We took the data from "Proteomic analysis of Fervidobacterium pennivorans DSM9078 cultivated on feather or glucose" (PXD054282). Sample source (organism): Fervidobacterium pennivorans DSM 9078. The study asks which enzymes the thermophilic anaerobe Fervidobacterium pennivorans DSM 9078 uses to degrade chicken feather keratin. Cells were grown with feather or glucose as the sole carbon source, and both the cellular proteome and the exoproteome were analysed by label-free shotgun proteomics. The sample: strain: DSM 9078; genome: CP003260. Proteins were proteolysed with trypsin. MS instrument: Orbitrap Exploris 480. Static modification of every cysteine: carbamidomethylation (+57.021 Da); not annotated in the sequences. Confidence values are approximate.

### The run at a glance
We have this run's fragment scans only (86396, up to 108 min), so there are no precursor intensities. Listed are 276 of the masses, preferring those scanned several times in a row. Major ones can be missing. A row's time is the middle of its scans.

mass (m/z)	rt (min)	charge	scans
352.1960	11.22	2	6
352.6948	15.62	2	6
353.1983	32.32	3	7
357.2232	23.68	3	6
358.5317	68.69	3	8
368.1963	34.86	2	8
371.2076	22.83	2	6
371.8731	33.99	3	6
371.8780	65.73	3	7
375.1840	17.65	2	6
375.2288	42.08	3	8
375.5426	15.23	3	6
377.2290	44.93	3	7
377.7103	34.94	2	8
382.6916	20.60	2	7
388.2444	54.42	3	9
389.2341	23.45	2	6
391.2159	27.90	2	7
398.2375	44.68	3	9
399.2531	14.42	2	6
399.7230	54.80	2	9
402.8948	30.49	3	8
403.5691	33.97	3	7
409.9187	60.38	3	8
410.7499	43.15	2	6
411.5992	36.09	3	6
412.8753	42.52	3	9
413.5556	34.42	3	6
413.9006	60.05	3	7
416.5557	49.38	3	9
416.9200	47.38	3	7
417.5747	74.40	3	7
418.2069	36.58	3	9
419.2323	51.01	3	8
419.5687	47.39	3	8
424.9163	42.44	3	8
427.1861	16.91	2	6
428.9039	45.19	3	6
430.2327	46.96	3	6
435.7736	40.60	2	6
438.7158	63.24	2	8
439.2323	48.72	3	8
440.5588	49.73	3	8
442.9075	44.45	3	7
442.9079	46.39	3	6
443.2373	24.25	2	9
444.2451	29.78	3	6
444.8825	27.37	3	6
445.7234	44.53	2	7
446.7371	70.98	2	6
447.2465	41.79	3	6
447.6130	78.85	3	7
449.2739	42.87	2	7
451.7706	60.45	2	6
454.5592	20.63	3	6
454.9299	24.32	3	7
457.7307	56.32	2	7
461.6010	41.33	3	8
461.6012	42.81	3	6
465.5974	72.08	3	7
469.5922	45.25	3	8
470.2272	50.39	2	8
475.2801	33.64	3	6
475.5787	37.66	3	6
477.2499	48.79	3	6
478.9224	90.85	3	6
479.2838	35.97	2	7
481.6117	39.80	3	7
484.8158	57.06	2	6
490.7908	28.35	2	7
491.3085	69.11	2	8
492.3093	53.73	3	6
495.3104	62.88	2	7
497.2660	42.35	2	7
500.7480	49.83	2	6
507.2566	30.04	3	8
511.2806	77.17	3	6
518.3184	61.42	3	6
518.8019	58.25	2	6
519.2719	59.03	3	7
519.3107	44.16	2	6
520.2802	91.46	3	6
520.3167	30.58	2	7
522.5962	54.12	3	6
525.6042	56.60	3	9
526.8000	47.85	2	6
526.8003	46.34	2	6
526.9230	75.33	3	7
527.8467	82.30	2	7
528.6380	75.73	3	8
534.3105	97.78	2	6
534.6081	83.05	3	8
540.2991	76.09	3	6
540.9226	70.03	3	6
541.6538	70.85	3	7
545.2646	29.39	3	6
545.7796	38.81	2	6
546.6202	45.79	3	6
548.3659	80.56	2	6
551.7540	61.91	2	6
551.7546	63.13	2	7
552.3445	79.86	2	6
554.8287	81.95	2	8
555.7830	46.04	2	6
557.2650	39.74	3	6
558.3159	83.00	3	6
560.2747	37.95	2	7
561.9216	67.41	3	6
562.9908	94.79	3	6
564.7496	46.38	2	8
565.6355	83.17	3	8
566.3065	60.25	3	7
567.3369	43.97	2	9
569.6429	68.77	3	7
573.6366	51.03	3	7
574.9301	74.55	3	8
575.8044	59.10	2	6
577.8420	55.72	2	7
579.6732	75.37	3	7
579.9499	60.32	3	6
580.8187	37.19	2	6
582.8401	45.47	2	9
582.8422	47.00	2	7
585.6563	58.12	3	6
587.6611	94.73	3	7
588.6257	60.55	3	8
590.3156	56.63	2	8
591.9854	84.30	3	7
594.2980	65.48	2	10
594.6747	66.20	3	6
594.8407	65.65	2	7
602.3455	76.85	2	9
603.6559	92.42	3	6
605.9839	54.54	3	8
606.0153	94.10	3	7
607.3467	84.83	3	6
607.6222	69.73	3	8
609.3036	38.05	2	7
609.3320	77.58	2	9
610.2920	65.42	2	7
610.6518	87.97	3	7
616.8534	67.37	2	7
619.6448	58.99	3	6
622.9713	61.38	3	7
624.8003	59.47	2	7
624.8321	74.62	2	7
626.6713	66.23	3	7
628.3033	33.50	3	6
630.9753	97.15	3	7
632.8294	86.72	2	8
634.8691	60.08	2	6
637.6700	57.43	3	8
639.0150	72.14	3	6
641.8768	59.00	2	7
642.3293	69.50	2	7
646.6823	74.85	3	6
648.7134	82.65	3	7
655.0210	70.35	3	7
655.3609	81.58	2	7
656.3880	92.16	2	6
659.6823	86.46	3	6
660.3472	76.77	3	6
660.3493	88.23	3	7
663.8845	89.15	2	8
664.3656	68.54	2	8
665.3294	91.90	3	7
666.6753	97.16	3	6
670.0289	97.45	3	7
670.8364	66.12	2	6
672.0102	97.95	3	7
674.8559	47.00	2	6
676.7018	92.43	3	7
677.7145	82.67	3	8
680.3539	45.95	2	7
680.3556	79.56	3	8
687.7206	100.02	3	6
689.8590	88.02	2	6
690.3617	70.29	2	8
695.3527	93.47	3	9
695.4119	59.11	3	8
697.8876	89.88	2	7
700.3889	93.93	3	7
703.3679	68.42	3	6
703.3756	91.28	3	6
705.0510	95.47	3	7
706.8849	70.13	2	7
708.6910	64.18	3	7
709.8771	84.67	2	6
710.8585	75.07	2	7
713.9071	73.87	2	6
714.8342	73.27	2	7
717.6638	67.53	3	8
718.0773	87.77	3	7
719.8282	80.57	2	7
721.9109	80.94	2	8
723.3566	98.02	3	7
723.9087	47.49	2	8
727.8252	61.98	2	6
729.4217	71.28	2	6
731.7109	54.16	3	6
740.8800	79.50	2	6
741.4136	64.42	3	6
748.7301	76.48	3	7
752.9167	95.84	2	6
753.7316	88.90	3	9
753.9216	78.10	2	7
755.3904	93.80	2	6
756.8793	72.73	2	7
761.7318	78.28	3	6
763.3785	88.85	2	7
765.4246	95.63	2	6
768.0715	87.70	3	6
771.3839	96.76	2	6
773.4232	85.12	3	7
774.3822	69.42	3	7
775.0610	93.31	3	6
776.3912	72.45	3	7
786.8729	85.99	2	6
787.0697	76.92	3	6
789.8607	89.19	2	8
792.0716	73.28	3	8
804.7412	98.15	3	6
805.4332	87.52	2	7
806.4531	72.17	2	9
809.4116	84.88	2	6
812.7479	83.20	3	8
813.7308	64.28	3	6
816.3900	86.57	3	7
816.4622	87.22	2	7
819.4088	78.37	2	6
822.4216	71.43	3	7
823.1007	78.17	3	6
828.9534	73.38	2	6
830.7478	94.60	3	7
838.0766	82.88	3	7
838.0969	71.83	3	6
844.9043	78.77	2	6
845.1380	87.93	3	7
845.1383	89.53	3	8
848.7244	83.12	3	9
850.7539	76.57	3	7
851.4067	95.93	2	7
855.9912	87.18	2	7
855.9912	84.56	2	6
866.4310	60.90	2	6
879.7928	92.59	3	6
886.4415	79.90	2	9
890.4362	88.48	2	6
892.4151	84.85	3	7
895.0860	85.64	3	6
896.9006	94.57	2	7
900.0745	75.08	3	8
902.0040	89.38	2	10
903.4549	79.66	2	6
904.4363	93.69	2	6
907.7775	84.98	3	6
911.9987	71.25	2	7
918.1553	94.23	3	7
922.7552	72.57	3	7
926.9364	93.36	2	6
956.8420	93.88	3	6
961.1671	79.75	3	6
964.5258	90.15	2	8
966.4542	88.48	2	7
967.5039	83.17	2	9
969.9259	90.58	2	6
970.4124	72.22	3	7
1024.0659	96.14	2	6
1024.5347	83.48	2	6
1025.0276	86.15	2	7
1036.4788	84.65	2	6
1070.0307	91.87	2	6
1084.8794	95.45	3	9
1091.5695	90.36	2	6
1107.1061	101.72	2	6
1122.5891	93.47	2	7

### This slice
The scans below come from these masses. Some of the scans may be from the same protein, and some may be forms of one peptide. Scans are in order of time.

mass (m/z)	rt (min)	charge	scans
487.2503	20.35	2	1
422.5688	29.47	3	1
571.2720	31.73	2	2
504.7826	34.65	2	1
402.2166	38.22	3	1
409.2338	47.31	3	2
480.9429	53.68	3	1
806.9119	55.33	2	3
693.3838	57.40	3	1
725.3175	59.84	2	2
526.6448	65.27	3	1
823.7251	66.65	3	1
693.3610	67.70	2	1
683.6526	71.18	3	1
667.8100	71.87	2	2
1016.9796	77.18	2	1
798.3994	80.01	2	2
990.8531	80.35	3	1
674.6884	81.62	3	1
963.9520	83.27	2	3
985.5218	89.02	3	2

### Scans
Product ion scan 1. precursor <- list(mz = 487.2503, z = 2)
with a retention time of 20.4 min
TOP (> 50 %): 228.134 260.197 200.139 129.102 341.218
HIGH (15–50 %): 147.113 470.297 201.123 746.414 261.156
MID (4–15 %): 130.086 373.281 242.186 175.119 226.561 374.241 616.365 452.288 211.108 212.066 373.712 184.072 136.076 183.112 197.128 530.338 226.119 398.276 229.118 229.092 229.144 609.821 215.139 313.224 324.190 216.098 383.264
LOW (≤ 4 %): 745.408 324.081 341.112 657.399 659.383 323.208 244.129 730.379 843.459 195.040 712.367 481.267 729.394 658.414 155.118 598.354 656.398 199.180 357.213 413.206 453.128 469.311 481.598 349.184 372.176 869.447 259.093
What each peak is:
  129.102 y1-18
  147.113 y1
  470.297 y4-17
  261.156 y2
  130.086 y1-17
  374.241 y3
  616.365 y5
  212.066 b2-17
  229.092 b2
  745.408 y6
  341.112 b3-17
  244.129 y2-17
  598.354 y5-18
  357.213 y3-17
  469.311 y4-18
Ranked matches:
1. NNEEIINK - 98%
Source protein: Cell division protein ZapB (Ferpe_1467, H9UDE3)

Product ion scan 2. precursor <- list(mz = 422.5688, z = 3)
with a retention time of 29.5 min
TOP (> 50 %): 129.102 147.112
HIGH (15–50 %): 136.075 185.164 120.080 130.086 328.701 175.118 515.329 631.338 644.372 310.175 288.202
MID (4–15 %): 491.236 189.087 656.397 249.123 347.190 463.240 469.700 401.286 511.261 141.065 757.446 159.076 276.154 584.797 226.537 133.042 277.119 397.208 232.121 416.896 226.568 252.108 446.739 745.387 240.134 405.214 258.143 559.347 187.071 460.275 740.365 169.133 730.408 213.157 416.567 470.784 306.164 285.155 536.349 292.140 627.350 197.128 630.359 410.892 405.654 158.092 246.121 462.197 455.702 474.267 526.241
What each peak is:
  175.118 y1
  515.329 y4
  644.372 y5
  288.202 y2
  491.236 b4-18
  401.286 y3
  416.896 precursor-17(3+)
  240.134 b2-18
  258.143 b2
  416.567 precursor-18(3+)
  627.350 y5-17
  158.092 y1-17
  246.121 b4-18(2+)
Ranked matches:
1. EKNHLENLLR - 99%
Source protein: Cell division protein ZapB (Ferpe_1467, H9UDE3)

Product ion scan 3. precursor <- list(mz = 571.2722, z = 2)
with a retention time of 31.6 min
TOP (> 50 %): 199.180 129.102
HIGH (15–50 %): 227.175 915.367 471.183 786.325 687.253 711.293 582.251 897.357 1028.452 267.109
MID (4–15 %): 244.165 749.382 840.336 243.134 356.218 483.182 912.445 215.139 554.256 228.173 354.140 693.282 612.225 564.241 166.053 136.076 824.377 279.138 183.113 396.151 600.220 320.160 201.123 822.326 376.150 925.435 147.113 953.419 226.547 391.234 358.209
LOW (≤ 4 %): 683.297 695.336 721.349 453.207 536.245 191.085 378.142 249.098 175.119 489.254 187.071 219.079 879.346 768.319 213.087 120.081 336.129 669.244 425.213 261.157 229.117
What each peak is:
  199.180 a2
  227.175 b2
  915.367 y8
  471.183 y4
  786.325 y7
  687.253 y6
  897.357 y8-18
  1028.452 y9
  267.109 internal EH
  243.134 internal LE
  356.218 b3
  483.182 internal SEHE
  215.139 internal LE-28
  354.140 internal SEH
  396.151 internal EHE
  600.220 y5
  201.123 internal EV-28
  453.207 internal VSEH
  378.142 internal EHE-18
  249.098 internal EH-18
  187.071 y2-18
  768.319 y7-18
  336.129 internal SEH-18
  669.244 y6-18
  229.117 internal EV
Ranked matches:
1. ILEVSEHEEG - 99%
Source protein: Cell division protein ZapB (Ferpe_1467, H9UDE3)

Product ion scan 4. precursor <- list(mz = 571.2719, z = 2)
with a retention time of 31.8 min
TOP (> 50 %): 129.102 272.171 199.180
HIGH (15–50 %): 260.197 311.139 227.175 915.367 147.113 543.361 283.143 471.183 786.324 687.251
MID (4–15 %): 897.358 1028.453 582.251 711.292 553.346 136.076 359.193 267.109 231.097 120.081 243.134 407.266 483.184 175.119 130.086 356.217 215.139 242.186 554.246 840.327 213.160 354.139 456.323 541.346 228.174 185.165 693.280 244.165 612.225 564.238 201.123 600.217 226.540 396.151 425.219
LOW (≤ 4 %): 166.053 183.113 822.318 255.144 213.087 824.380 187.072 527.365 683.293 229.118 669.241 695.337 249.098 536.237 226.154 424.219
Same precursor as scan 3 and at about the same time. Recurring here: scan 3's b2, b3, y4, y6, y7, y8 and y9.
What each peak is:
  199.180 a2
  227.175 b2
  915.367 y8
  471.183 y4
  786.324 y7
  687.251 y6
  897.358 y8-18
  1028.453 y9
  483.184 internal SEHE
  356.217 b3
  354.139 internal SEH
  396.151 internal EHE
  187.072 y2-18
  669.241 y6-18
Ranked matches:
1. ILEVSEHEEG - 99%
Source protein: Cell division protein ZapB (Ferpe_1467, H9UDE3)

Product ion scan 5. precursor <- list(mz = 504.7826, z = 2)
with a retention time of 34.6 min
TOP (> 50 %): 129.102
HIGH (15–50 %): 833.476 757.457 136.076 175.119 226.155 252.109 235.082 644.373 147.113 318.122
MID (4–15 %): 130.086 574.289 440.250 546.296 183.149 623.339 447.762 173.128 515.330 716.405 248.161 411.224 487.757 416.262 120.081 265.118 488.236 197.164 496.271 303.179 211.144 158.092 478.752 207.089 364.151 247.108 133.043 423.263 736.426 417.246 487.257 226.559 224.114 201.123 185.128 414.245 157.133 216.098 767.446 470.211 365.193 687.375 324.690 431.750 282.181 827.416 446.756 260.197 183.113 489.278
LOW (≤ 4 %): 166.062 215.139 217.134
Compared with scan 2, this peptide measures about 257.13 Da lighter. Recurring here: scan 2's y1, y4 and y5.
What each peak is:
  757.457 y6
  175.119 y1
  252.109 b2
  235.082 b2-17
  644.373 y5
  447.762 y7(2+)
  515.330 y4
  496.271 precursor-17(2+)
  158.092 y1-17
  224.114 a2
  365.193 b3
Ranked matches:
1. NHLENLLR - 99%
Source protein: Cell division protein ZapB (Ferpe_1467, H9UDE3)
Likely co-fragmented peptide: KITNPKPIAEYIK [z=3] - y1 147.113, y2 260.197, y3 423.263, y5 623.339, y6 736.426, y7 833.476

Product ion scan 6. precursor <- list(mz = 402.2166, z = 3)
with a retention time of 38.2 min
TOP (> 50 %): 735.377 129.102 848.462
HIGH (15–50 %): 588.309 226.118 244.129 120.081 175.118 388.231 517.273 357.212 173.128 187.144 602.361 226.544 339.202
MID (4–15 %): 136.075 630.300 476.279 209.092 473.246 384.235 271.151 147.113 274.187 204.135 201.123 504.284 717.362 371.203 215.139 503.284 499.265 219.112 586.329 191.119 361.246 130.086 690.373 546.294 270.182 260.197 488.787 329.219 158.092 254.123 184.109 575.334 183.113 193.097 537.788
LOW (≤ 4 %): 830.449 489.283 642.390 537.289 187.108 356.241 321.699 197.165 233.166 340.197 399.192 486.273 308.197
What each peak is:
  129.102 y1-18
  630.300 b5
  476.279 y4
  384.235 b3
  271.151 b2
  147.113 y1
  361.246 y3
  130.086 y1-17
  690.373 y6
  260.197 y2
  254.123 b2-17
  184.109 b3-17(2+)
  575.334 y5
  537.788 y9-17(2+) iso1
  537.289 y9-17(2+)
  356.241 a3
Ranked matches:
1. NRIMDVDTLK - 90%
Source protein: L-lysine 2,3-aminomutase (Ferpe_0541, H9UAY6)

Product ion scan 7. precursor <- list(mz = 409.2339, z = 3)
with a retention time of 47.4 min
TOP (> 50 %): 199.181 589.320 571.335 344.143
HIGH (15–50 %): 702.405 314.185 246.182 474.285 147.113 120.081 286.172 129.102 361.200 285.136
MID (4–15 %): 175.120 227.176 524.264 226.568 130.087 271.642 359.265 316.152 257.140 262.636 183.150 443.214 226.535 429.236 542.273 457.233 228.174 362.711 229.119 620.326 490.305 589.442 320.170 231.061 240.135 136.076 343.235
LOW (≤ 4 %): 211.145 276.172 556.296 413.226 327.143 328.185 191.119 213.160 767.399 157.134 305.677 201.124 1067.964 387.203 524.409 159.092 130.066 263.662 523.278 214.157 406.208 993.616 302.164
What each peak is:
  571.335 y4
  474.285 y3
  120.081 immonium F
  286.172 y4(2+)
  361.200 y2
  285.136 b2
  175.120 y1
  524.264 b4-18
  271.642 b4(2+)
  257.140 a2
  262.636 b4-18(2+)
  542.273 b4
  413.226 b3
  328.185 b5(2+)
  159.092 immonium W
Ranked matches:
1. HFKEIPLWR - 99%
Source protein: L-lysine 2,3-aminomutase (Ferpe_0541, H9UAY6)

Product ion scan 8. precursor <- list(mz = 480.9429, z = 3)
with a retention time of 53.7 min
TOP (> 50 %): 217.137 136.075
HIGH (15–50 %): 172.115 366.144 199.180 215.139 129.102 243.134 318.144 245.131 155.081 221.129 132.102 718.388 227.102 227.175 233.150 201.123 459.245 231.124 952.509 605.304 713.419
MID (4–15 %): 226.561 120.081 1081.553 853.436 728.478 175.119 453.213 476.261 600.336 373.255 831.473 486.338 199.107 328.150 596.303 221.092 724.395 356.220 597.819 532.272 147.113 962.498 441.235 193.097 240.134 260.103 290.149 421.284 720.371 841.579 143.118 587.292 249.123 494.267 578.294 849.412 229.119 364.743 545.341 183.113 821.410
What each peak is:
  728.478 y6
  175.119 y1
  373.255 y3
  486.338 y4
  421.284 y7(2+)
  364.743 y6(2+)
Ranked matches:
1. NNEEIINKLVVR - 90%
Source protein: Cell division protein ZapB (Ferpe_1467, H9UDE3)

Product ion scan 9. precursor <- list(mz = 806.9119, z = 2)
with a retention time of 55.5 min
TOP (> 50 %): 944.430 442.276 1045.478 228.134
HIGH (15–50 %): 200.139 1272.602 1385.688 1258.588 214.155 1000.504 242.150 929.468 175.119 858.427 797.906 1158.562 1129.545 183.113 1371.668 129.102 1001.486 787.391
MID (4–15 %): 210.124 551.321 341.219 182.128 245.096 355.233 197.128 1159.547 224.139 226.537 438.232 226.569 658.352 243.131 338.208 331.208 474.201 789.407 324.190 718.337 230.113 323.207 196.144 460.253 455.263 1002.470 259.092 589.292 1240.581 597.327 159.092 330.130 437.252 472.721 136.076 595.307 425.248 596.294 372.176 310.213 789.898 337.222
What each peak is:
  944.430 y8
  1045.478 y9
  228.134 b2
  200.139 a2
  1272.602 y11
  1385.688 y12
  175.119 y1
  797.906 precursor-18(2+)
  1158.562 y10
  210.124 b2-18
  551.321 b5-17
  341.219 b3
  438.232 b4-17
  331.208 y3
  324.190 b3-17
  718.337 y6
  323.207 b3-18
  460.253 y4
  455.263 b4
  259.092 internal EE
  589.292 y5
  437.252 b4-18
  472.721 y8(2+)
Ranked matches:
1. QVINLTPEEEEGVR - 99%
Source protein: L-lysine 2,3-aminomutase (Ferpe_0541, H9UAY6)

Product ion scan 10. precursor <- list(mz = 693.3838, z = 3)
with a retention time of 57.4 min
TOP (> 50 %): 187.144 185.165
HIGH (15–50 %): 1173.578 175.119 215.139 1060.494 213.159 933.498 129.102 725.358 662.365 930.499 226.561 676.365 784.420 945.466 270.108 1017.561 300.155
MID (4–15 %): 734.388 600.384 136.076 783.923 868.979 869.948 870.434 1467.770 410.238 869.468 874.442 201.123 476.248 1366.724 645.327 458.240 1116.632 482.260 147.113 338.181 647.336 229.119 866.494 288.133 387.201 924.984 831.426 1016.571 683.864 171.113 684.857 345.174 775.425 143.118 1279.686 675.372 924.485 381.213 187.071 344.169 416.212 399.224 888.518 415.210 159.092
What each peak is:
  185.165 a2
  213.159 b2
  933.498 y16(2+)
  129.102 y1-18
  784.420 y13(2+) iso1
  1017.561 y8
  300.155 internal EGI
  734.388 y12(2+)
  136.076 immonium Y
  783.923 y13(2+)
  868.979 y15(2+)
  1467.770 y12
  1366.724 y11
  1116.632 y9
  147.113 y1
  647.336 y5
  924.984 y16-17(2+)
  683.864 y11(2+)
  775.425 y6
  1279.686 y10
  924.485 y16-18(2+)
  381.213 b4-18
  399.224 b4
  888.518 y7
Ranked matches:
1. LVEGIVTSYVELKKENEK - 99%
Source protein: Cell division protein ZapB (Ferpe_1467, H9UDE3)
Likely co-fragmented peptide: TIIDNSVYTYAK [z=2] - b2 215.139, y4 482.260, y5 645.327, y7 831.426, y8 945.466, y9 1060.494, y10 1173.578

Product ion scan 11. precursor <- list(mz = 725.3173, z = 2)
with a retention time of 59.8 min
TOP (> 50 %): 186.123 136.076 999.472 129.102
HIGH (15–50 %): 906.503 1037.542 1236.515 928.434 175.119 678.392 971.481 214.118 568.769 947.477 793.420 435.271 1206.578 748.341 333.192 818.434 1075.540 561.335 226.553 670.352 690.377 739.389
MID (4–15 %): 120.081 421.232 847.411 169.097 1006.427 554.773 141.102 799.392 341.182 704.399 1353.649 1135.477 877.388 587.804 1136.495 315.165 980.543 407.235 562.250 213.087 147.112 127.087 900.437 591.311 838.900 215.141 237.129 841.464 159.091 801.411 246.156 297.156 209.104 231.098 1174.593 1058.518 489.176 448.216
What each peak is:
  186.123 a2
  129.102 y1-18
  1236.515 y9
  214.118 b2
  748.341 y5
  333.192 y2
  1006.427 y7
  1135.477 y8
  877.388 y6
  315.165 b3
  147.112 y1
  159.091 immonium W
  297.156 b3-18
  448.216 y3
Ranked matches:
1. NVTEEEWNDWK - 99%
Source protein: L-lysine 2,3-aminomutase (Ferpe_0541, H9UAY6)
Likely co-fragmented peptide: LRDLGDEEAHMLDKDFIR [z=3] - y1 175.119, y3 435.271, b6 670.352, y5 678.392, y6 793.420, b7 799.392, y7 906.503, b8 928.434, b9 999.472, y8 1037.542

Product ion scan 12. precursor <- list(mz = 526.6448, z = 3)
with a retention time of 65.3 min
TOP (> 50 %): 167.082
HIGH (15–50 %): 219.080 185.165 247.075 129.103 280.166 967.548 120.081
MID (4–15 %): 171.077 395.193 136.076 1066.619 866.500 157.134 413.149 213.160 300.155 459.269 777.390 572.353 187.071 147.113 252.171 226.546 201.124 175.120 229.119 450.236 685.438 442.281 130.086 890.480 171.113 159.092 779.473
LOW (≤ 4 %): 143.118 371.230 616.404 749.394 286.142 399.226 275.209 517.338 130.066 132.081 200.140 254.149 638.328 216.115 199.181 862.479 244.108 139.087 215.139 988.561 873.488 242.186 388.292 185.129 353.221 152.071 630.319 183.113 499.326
Compared with scan 10, the neutral mass is about 500.22 Da lighter. Shared peaks include that scan's b2, b4 and y1. Shifted by that mass: that scan's y6 to 275.209 (y2 here), y7 to 388.292 (y3 here), y8 to 517.338 (y4 here), y9 to 616.404 (y5 here), y10 to 779.473 (y6 here).
What each peak is:
  185.165 a2
  129.103 y1-18
  967.548 y8
  136.076 immonium Y
  1066.619 y9
  866.500 y7
  213.160 b2
  300.155 internal EGI
  147.113 y1
  130.086 y1-17
  779.473 y6
  371.230 a4
  616.404 y5
  286.142 internal VEG
  399.226 b4
  275.209 y2
  517.338 y4
  388.292 y3
  499.326 y4-18
Ranked matches:
1. LVEGIVTSYVELKK - 99%
Source protein: Cell division protein ZapB (Ferpe_1467, H9UDE3)
Likely co-fragmented peptide: LRSEGSFILLGQVR [z=3] - y1 175.120, y4 459.269, y5 572.353, b6 630.319, y6 685.438, b7 777.390, b8 890.480

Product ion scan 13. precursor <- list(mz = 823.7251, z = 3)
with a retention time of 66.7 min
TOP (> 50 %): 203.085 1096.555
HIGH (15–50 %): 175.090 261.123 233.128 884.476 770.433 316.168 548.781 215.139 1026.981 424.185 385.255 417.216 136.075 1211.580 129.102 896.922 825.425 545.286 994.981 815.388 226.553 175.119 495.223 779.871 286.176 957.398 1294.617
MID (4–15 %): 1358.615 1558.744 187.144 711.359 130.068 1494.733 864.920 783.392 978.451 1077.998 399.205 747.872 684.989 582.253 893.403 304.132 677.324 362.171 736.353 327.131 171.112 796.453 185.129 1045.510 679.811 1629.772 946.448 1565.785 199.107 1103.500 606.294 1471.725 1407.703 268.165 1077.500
What each peak is:
  203.085 b2
  1096.555 y9
  175.090 a2
  261.123 internal PY
  233.128 internal PY-28
  884.476 y7
  770.433 y6
  316.168 b3
  548.781 y9(2+)
  215.139 internal IT
  1026.981 y17(2+)
  424.185 internal PYY
  385.255 y3
  417.216 b4
  136.075 immonium Y
  1211.580 y10
  896.922 y15(2+)
  545.286 y4
  994.981 y17-64(2+)
  815.388 y14(2+)
  175.119 y1
  495.223 internal PYYA
  779.871 y13(2+)
  286.176 internal AIT
  1294.617 y11-64
  1358.615 y11
  1558.744 y13
  187.144 internal IT-28
  1494.733 y13-64
  864.920 y15-64(2+)
  783.392 y14-64(2+)
  978.451 y16(2+)
  1077.998 y18(2+) iso1
  399.205 b4-18
  747.872 y13-64(2+)
  582.253 internal PYYAS
  362.171 internal TPY
  736.353 y12(2+)
  327.131 internal YY
  171.112 internal TP-28
  185.129 internal AI
  679.811 y11(2+)
  1629.772 y14
  946.448 y16-64(2+)
  199.107 internal TP
  606.294 y10(2+)
  1407.703 y12-64
  268.165 internal AIT-18
  1077.500 y18(2+)
Ranked matches:
1. MAITPYYASLM[Oxidation]DPDNPKCPIR - 99%
Source protein: L-lysine 2,3-aminomutase (Ferpe_0541, H9UAY6)

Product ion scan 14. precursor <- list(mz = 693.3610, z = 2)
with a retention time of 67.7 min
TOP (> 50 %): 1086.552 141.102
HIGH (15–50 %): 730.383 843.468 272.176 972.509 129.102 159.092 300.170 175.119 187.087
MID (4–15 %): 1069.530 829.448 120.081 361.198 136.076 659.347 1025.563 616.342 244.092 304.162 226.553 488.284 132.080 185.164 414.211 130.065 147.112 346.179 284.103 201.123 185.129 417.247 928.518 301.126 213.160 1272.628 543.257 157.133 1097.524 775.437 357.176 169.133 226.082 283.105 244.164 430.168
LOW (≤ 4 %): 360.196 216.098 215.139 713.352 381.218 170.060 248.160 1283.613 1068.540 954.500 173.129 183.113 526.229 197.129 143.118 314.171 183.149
What each peak is:
  1086.552 y9
  730.383 y6
  843.468 y7
  272.176 a2
  972.509 y8
  159.092 immonium W
  300.170 b2
  175.119 y1
  1069.530 y9-17
  616.342 y5
  244.092 internal NE
  304.162 y2
  488.284 y4
  414.211 b3
  185.129 internal AI
  417.247 y3
  1272.628 y10
  543.257 b4
  157.133 internal AI-28
  357.176 internal NEL
  226.082 internal NE-18
  216.098 internal NE-28
  713.352 y6-17
  1068.540 y9-18
  954.500 y8-18
  526.229 b4-17
  314.171 internal AIE
Ranked matches:
1. LWNELNQAIER - 99%
Source protein: Cell division protein ZapB (Ferpe_1467, H9UDE3)

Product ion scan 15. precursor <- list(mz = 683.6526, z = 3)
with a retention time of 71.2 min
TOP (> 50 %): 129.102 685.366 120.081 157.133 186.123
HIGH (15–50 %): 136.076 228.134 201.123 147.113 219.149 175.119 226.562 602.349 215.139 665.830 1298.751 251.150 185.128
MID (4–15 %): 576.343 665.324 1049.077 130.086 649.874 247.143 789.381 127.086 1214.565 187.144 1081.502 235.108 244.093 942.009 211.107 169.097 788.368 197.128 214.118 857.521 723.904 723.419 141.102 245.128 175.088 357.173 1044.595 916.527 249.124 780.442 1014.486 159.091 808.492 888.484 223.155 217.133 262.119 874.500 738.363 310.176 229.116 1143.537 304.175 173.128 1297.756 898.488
What each peak is: -
Ranked matches: no peptide assigned

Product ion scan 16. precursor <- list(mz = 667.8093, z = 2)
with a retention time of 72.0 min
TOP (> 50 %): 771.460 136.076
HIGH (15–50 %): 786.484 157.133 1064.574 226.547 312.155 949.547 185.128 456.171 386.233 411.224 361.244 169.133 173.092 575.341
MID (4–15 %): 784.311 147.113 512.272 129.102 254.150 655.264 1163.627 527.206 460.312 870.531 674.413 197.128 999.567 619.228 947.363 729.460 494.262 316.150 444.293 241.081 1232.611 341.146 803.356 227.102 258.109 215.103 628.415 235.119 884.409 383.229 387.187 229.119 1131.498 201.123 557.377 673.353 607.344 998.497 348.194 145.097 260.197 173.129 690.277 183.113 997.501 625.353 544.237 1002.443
What each peak is: -
Ranked matches: no confident match

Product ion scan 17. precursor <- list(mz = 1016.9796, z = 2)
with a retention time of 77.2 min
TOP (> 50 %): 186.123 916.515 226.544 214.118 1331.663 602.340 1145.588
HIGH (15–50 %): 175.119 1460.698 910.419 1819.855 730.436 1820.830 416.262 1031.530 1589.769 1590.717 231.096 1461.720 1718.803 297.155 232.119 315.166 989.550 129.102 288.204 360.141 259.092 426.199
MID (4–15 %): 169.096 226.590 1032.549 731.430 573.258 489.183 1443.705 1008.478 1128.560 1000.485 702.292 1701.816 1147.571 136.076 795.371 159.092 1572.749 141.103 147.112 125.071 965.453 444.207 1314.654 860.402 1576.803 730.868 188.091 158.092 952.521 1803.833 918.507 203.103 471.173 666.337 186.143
Relative to scan 11, this peptide measures about 583.32 Da heavier. Recurring here: scan 11's b2 and b3. Shifted by that mass: scan 11's y1 to 730.436 (y5 here), y2 to 916.515 (y6 here), y3 to 1031.530 (y7 here), y5 to 1331.663 (y9 here), y6 to 1460.698 (y10 here).
What each peak is:
  186.123 a2
  916.515 y6
  214.118 b2
  1331.663 y9
  602.340 y4
  1145.588 y8
  175.119 y1
  1460.698 y10
  910.419 y13(2+)
  1819.855 y13
  730.436 y5
  416.262 y3
  1031.530 y7
  1589.769 y11
  231.096 internal TE
  1718.803 y12
  297.155 b3-18
  315.166 b3
  288.204 y2
  360.141 internal TEE
  259.092 internal EE
  426.199 b4-18
  573.258 b5
  489.183 internal TEEE
  1443.705 y10-17
  1008.478 precursor-17(2+)
  1128.560 y8-17
  702.292 b6
  795.371 y11(2+)
  159.092 immonium W
  1572.749 y11-17
  444.207 b4
  1314.654 y9-17
  730.868 y10(2+)
  158.092 y1-17
  203.103 internal TE-28
  666.337 y9(2+)
Ranked matches:
1. NVTEEEWNDWKWQLR - 99%
Source protein: L-lysine 2,3-aminomutase (Ferpe_0541, H9UAY6)

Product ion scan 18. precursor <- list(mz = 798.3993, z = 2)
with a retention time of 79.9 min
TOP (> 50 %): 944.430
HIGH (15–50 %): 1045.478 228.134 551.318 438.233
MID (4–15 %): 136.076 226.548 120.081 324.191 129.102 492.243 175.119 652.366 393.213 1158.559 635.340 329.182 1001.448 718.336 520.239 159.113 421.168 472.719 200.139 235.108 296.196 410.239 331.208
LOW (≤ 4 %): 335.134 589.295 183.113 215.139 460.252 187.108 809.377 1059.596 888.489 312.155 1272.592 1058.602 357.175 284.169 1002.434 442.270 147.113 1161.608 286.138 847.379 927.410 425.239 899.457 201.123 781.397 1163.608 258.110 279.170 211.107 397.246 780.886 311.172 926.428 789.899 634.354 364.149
Against scan 9, this peptide measures about 17.03 Da lighter. Recurring here: that scan's y3, y4, y5, y6, y8, y8(2+), y9 and y10. Moved by the same mass: scan 9's b2 to 211.107, b3 to 324.191, b4 to 438.233.
What each peak is:
  944.430 y8
  1045.478 y9
  228.134 internal IN
  551.318 b5
  438.233 b4
  324.191 b3
  175.119 y1
  652.366 b6
  1158.559 y10
  635.340 b6-17
  329.182 internal NLT
  718.336 y6
  472.719 y8(2+)
  200.139 internal IN-28
  296.196 a3
  410.239 a4
  331.208 y3
  589.295 y5
  183.113 a2
  215.139 internal LT
  460.252 y4
  286.138 internal EGV
  847.379 y7
  927.410 y8-17
  211.107 b2
  311.172 internal NLT-18
  926.428 y8-18
  634.354 b6-18
Ranked matches:
1. [Gln->pyro-Glu]-QVINLTPEEEEGVR - 99%
Source protein: L-lysine 2,3-aminomutase (Ferpe_0541, H9UAY6)

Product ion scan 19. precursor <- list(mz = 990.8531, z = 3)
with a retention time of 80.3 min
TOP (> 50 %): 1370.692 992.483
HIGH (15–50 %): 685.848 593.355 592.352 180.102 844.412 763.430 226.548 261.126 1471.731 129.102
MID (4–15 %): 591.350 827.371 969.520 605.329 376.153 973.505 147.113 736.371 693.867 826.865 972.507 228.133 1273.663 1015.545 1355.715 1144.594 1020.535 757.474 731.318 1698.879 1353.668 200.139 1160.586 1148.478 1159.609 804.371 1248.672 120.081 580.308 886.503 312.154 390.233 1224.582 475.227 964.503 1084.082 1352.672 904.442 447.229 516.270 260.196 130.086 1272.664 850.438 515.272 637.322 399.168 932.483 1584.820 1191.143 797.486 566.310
What each peak is:
  1370.692 y12
  685.848 y12(2+)
  261.126 b2
  1471.731 y13
  129.102 y1-18
  969.520 precursor-64(3+)
  376.153 b3
  147.113 y1
  736.371 y13(2+)
  693.867 b12(2+)
  228.133 internal QV
  1273.663 y11
  1015.545 y9
  1355.715 y24(2+)
  1144.594 y10
  757.474 y7
  1698.879 y15
  1353.668 y12-17
  200.139 internal QV-28
  1159.609 b10
  804.371 b7
  1248.672 y22(2+)
  580.308 b10(2+)
  886.503 y8
  312.154 b3-64
  475.227 b4
  1084.082 y19(2+)
  1352.672 y12-18
  447.229 a4
  260.196 y2
  130.086 y1-17
  1272.664 b11
  637.322 y11(2+)
  932.483 b8
  1584.820 y14
  1191.143 y21(2+)
Ranked matches:
1. IM[Oxidation]DVDTLKQVINLTPEEEEGVRNALK - 99%
Source protein: L-lysine 2,3-aminomutase (Ferpe_0541, H9UAY6)

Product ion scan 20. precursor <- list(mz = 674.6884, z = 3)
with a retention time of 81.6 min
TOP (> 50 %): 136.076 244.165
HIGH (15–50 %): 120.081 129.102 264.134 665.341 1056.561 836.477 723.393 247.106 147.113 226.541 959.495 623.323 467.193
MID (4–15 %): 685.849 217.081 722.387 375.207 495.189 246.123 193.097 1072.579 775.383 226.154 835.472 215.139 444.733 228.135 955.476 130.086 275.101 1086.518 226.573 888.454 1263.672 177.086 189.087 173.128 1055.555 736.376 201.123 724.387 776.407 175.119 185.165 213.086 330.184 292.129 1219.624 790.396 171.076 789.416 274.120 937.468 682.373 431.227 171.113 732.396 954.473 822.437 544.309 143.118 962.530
Against scan 19, this peptide measures about 948.49 Da lighter. The peaks in common include that scan's y1, y12(2+) and y13(2+).
What each peak is:
  129.102 y1-18
  147.113 y1
  685.849 y12(2+)
  193.097 b2-18
  130.086 y1-17
  736.376 y13(2+)
  732.396 b7-17
Ranked matches:
1. [Gln->pyro-Glu]-QVINLTPEEEEGVRNALK - 60%
2. other - 40%
Source protein: L-lysine 2,3-aminomutase (Ferpe_0541, H9UAY6), if the peptide is right

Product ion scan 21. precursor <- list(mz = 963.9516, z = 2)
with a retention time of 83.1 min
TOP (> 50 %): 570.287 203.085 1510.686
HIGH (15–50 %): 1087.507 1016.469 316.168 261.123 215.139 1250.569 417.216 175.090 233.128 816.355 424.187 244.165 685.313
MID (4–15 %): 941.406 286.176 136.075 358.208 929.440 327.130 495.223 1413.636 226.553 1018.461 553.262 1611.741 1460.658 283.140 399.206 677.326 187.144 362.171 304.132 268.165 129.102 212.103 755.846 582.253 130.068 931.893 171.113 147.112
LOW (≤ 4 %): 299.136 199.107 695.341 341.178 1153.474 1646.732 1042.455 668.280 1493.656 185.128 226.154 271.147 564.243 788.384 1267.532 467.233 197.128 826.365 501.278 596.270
Compared with scan 13, the neutral mass is about 542.26 Da lighter. Shared peaks include scan 13's b2, b3 and b4. Moved by the same mass, divided by the ion's charge: scan 13's y11 to 816.355 (y7 here), y13 to 1016.469 (y9 here), y14 to 1087.507 (y10 here), y17(2+) to 755.846 (y13(2+) here).
What each peak is:
  570.287 y5
  203.085 b2
  1510.686 y13
  1087.507 y10
  1016.469 y9
  316.168 b3
  261.123 internal PY
  215.139 internal IT
  1250.569 y11
  417.216 b4
  175.090 a2
  233.128 internal PY-28
  816.355 y7
  424.187 internal PYY
  244.165 y2
  685.313 y6
  286.176 internal AIT
  136.075 immonium Y
  358.208 y3
  929.440 y8
  327.130 internal PDN
  495.223 internal PYYA
  1413.636 y12
  553.262 y5-17
  1611.741 y14
  399.206 b4-18
  677.326 b6
  187.144 internal IT-28
  362.171 internal TPY
  268.165 internal AIT-18
  129.102 y1-18
  212.103 internal NP
  755.846 y13(2+)
  582.253 internal PYYAS
  171.113 internal TP-28
  147.112 y1
  199.107 internal TP
  695.341 internal PYYASL
  341.178 y3-17
  1493.656 y13-17
  185.128 internal AI
  226.154 y2-18
  197.128 internal IT-18
Ranked matches:
1. MAITPYYASLMDPDNPK - 99%
Source protein: L-lysine 2,3-aminomutase (Ferpe_0541, H9UAY6)

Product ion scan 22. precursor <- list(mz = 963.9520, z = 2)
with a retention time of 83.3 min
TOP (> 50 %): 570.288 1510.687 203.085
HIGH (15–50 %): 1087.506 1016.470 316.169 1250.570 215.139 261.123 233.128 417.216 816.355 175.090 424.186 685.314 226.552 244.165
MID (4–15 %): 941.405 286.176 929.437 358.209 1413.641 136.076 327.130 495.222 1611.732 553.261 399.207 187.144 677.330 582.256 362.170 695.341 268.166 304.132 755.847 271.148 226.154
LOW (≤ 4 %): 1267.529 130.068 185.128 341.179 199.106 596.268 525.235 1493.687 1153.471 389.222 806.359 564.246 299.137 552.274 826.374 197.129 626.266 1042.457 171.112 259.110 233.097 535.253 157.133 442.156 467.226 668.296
The same precursor as scan 21 and at about the same time. The peaks in common include scan 21's y8, y9, y10, y11, y12, y13, y13(2+) and y14.
What each peak is:
  570.288 y5
  1510.687 y13
  203.085 b2
  1087.506 y10
  1016.470 y9
  316.169 b3
  1250.570 y11
  215.139 internal IT
  261.123 internal PY
  233.128 internal PY-28
  417.216 b4
  816.355 y7
  175.090 a2
  424.186 internal PYY
  685.314 y6
  244.165 y2
  286.176 internal AIT
  929.437 y8
  358.209 y3
  1413.641 y12
  136.076 immonium Y
  327.130 internal PDN
  495.222 internal PYYA
  1611.732 y14
  553.261 y5-17
  399.207 b4-18
  187.144 internal IT-28
  677.330 b6
  582.256 internal PYYAS
  362.170 internal TPY
  695.341 internal PYYASL
  268.166 internal AIT-18
  755.847 y13(2+)
  226.154 y2-18
  185.128 internal AI
  341.179 y3-17
  199.106 internal TP
  525.235 internal TPYY
  389.222 a4
  552.274 y5-18
  197.129 internal IT-18
  171.112 internal TP-28
  535.253 y10-18(2+)
  157.133 internal AI-28
  442.156 internal DPDN
Ranked matches:
1. MAITPYYASLMDPDNPK - 99%
Source protein: L-lysine 2,3-aminomutase (Ferpe_0541, H9UAY6)

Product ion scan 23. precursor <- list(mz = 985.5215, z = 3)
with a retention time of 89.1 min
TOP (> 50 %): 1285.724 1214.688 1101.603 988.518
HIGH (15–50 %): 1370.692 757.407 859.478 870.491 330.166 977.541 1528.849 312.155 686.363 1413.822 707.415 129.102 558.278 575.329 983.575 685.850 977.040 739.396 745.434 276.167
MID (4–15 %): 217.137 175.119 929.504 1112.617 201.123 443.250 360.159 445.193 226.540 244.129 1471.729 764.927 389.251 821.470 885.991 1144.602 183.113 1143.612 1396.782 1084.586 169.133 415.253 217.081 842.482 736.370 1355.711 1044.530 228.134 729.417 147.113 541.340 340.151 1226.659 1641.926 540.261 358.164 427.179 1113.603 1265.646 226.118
Relative to scan 19, the neutral mass is about 15.99 Da lighter. Shared peaks include scan 19's y1, y10, y12, y12(2+), y13, y13(2+) and y24(2+). Moved by the same mass: that scan's b3 to 360.159, b10 to 1143.612.
What each peak is:
  1370.692 y12
  129.102 y1-18
  685.850 y12(2+)
  217.137 a2
  360.159 b3
  1471.729 y13
  1144.602 y10
  1143.612 b10
  736.370 y13(2+)
  1355.711 y24(2+)
  1044.530 b9
  147.113 y1
Ranked matches:
1. IMDVDTLKQVINLTPEEEEGVRNALK - 90%
Source protein: L-lysine 2,3-aminomutase (Ferpe_0541, H9UAY6)

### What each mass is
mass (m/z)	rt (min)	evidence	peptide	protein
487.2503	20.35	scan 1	NNEEIINK	Cell division protein ZapB (H9UDE3)
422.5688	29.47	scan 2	EKNHLENLLR	Cell division protein ZapB (H9UDE3)
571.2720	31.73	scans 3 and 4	ILEVSEHEEG	Cell division protein ZapB (H9UDE3)
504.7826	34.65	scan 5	NHLENLLR	Cell division protein ZapB (H9UDE3)
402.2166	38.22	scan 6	NRIMDVDTLK	L-lysine 2,3-aminomutase (H9UAY6)
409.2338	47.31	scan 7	HFKEIPLWR	L-lysine 2,3-aminomutase (H9UAY6)
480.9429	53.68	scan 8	NNEEIINKLVVR	Cell division protein ZapB (H9UDE3)
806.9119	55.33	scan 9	QVINLTPEEEEGVR	L-lysine 2,3-aminomutase (H9UAY6)
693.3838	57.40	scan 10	LVEGIVTSYVELKKENEK	Cell division protein ZapB (H9UDE3)
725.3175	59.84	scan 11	NVTEEEWNDWK	L-lysine 2,3-aminomutase (H9UAY6)
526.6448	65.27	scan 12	LVEGIVTSYVELKK	Cell division protein ZapB (H9UDE3)
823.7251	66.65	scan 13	MAITPYYASLM[Oxidation]DPDNPKCPIR	L-lysine 2,3-aminomutase (H9UAY6)
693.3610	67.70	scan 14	LWNELNQAIER	Cell division protein ZapB (H9UDE3)
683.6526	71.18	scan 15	unknown	-
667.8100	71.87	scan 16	unknown	-
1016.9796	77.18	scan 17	NVTEEEWNDWKWQLR	L-lysine 2,3-aminomutase (H9UAY6)
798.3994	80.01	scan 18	[Gln->pyro-Glu]-QVINLTPEEEEGVR	L-lysine 2,3-aminomutase (H9UAY6)
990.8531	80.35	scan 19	IM[Oxidation]DVDTLKQVINLTPEEEEGVRNALK	L-lysine 2,3-aminomutase (H9UAY6)
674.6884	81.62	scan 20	[Gln->pyro-Glu]-QVINLTPEEEEGVRNALK (uncertain)	L-lysine 2,3-aminomutase (H9UAY6), if the peptide is right
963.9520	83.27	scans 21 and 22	MAITPYYASLMDPDNPK	L-lysine 2,3-aminomutase (H9UAY6)
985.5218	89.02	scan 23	IMDVDTLKQVINLTPEEEEGVRNALK	L-lysine 2,3-aminomutase (H9UAY6)

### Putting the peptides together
- Scans 1, 2, 3, 4, 5, 8, 10, 12 and 14: 8 peptides of Cell division protein ZapB (Ferpe_1467, H9UDE3). These scans cover residues 11-39, 46-67 and 74-83 of its 83 residues.
- Scans 6, 7, 9, 11, 13, 17, 18, 19, 21, 22 and 23: 8 peptides of L-lysine 2,3-aminomutase (Ferpe_0541, H9UAY6). These scans cover residues 4-55 and 59-79 of its 427 residues. Scan 20 may belong here too.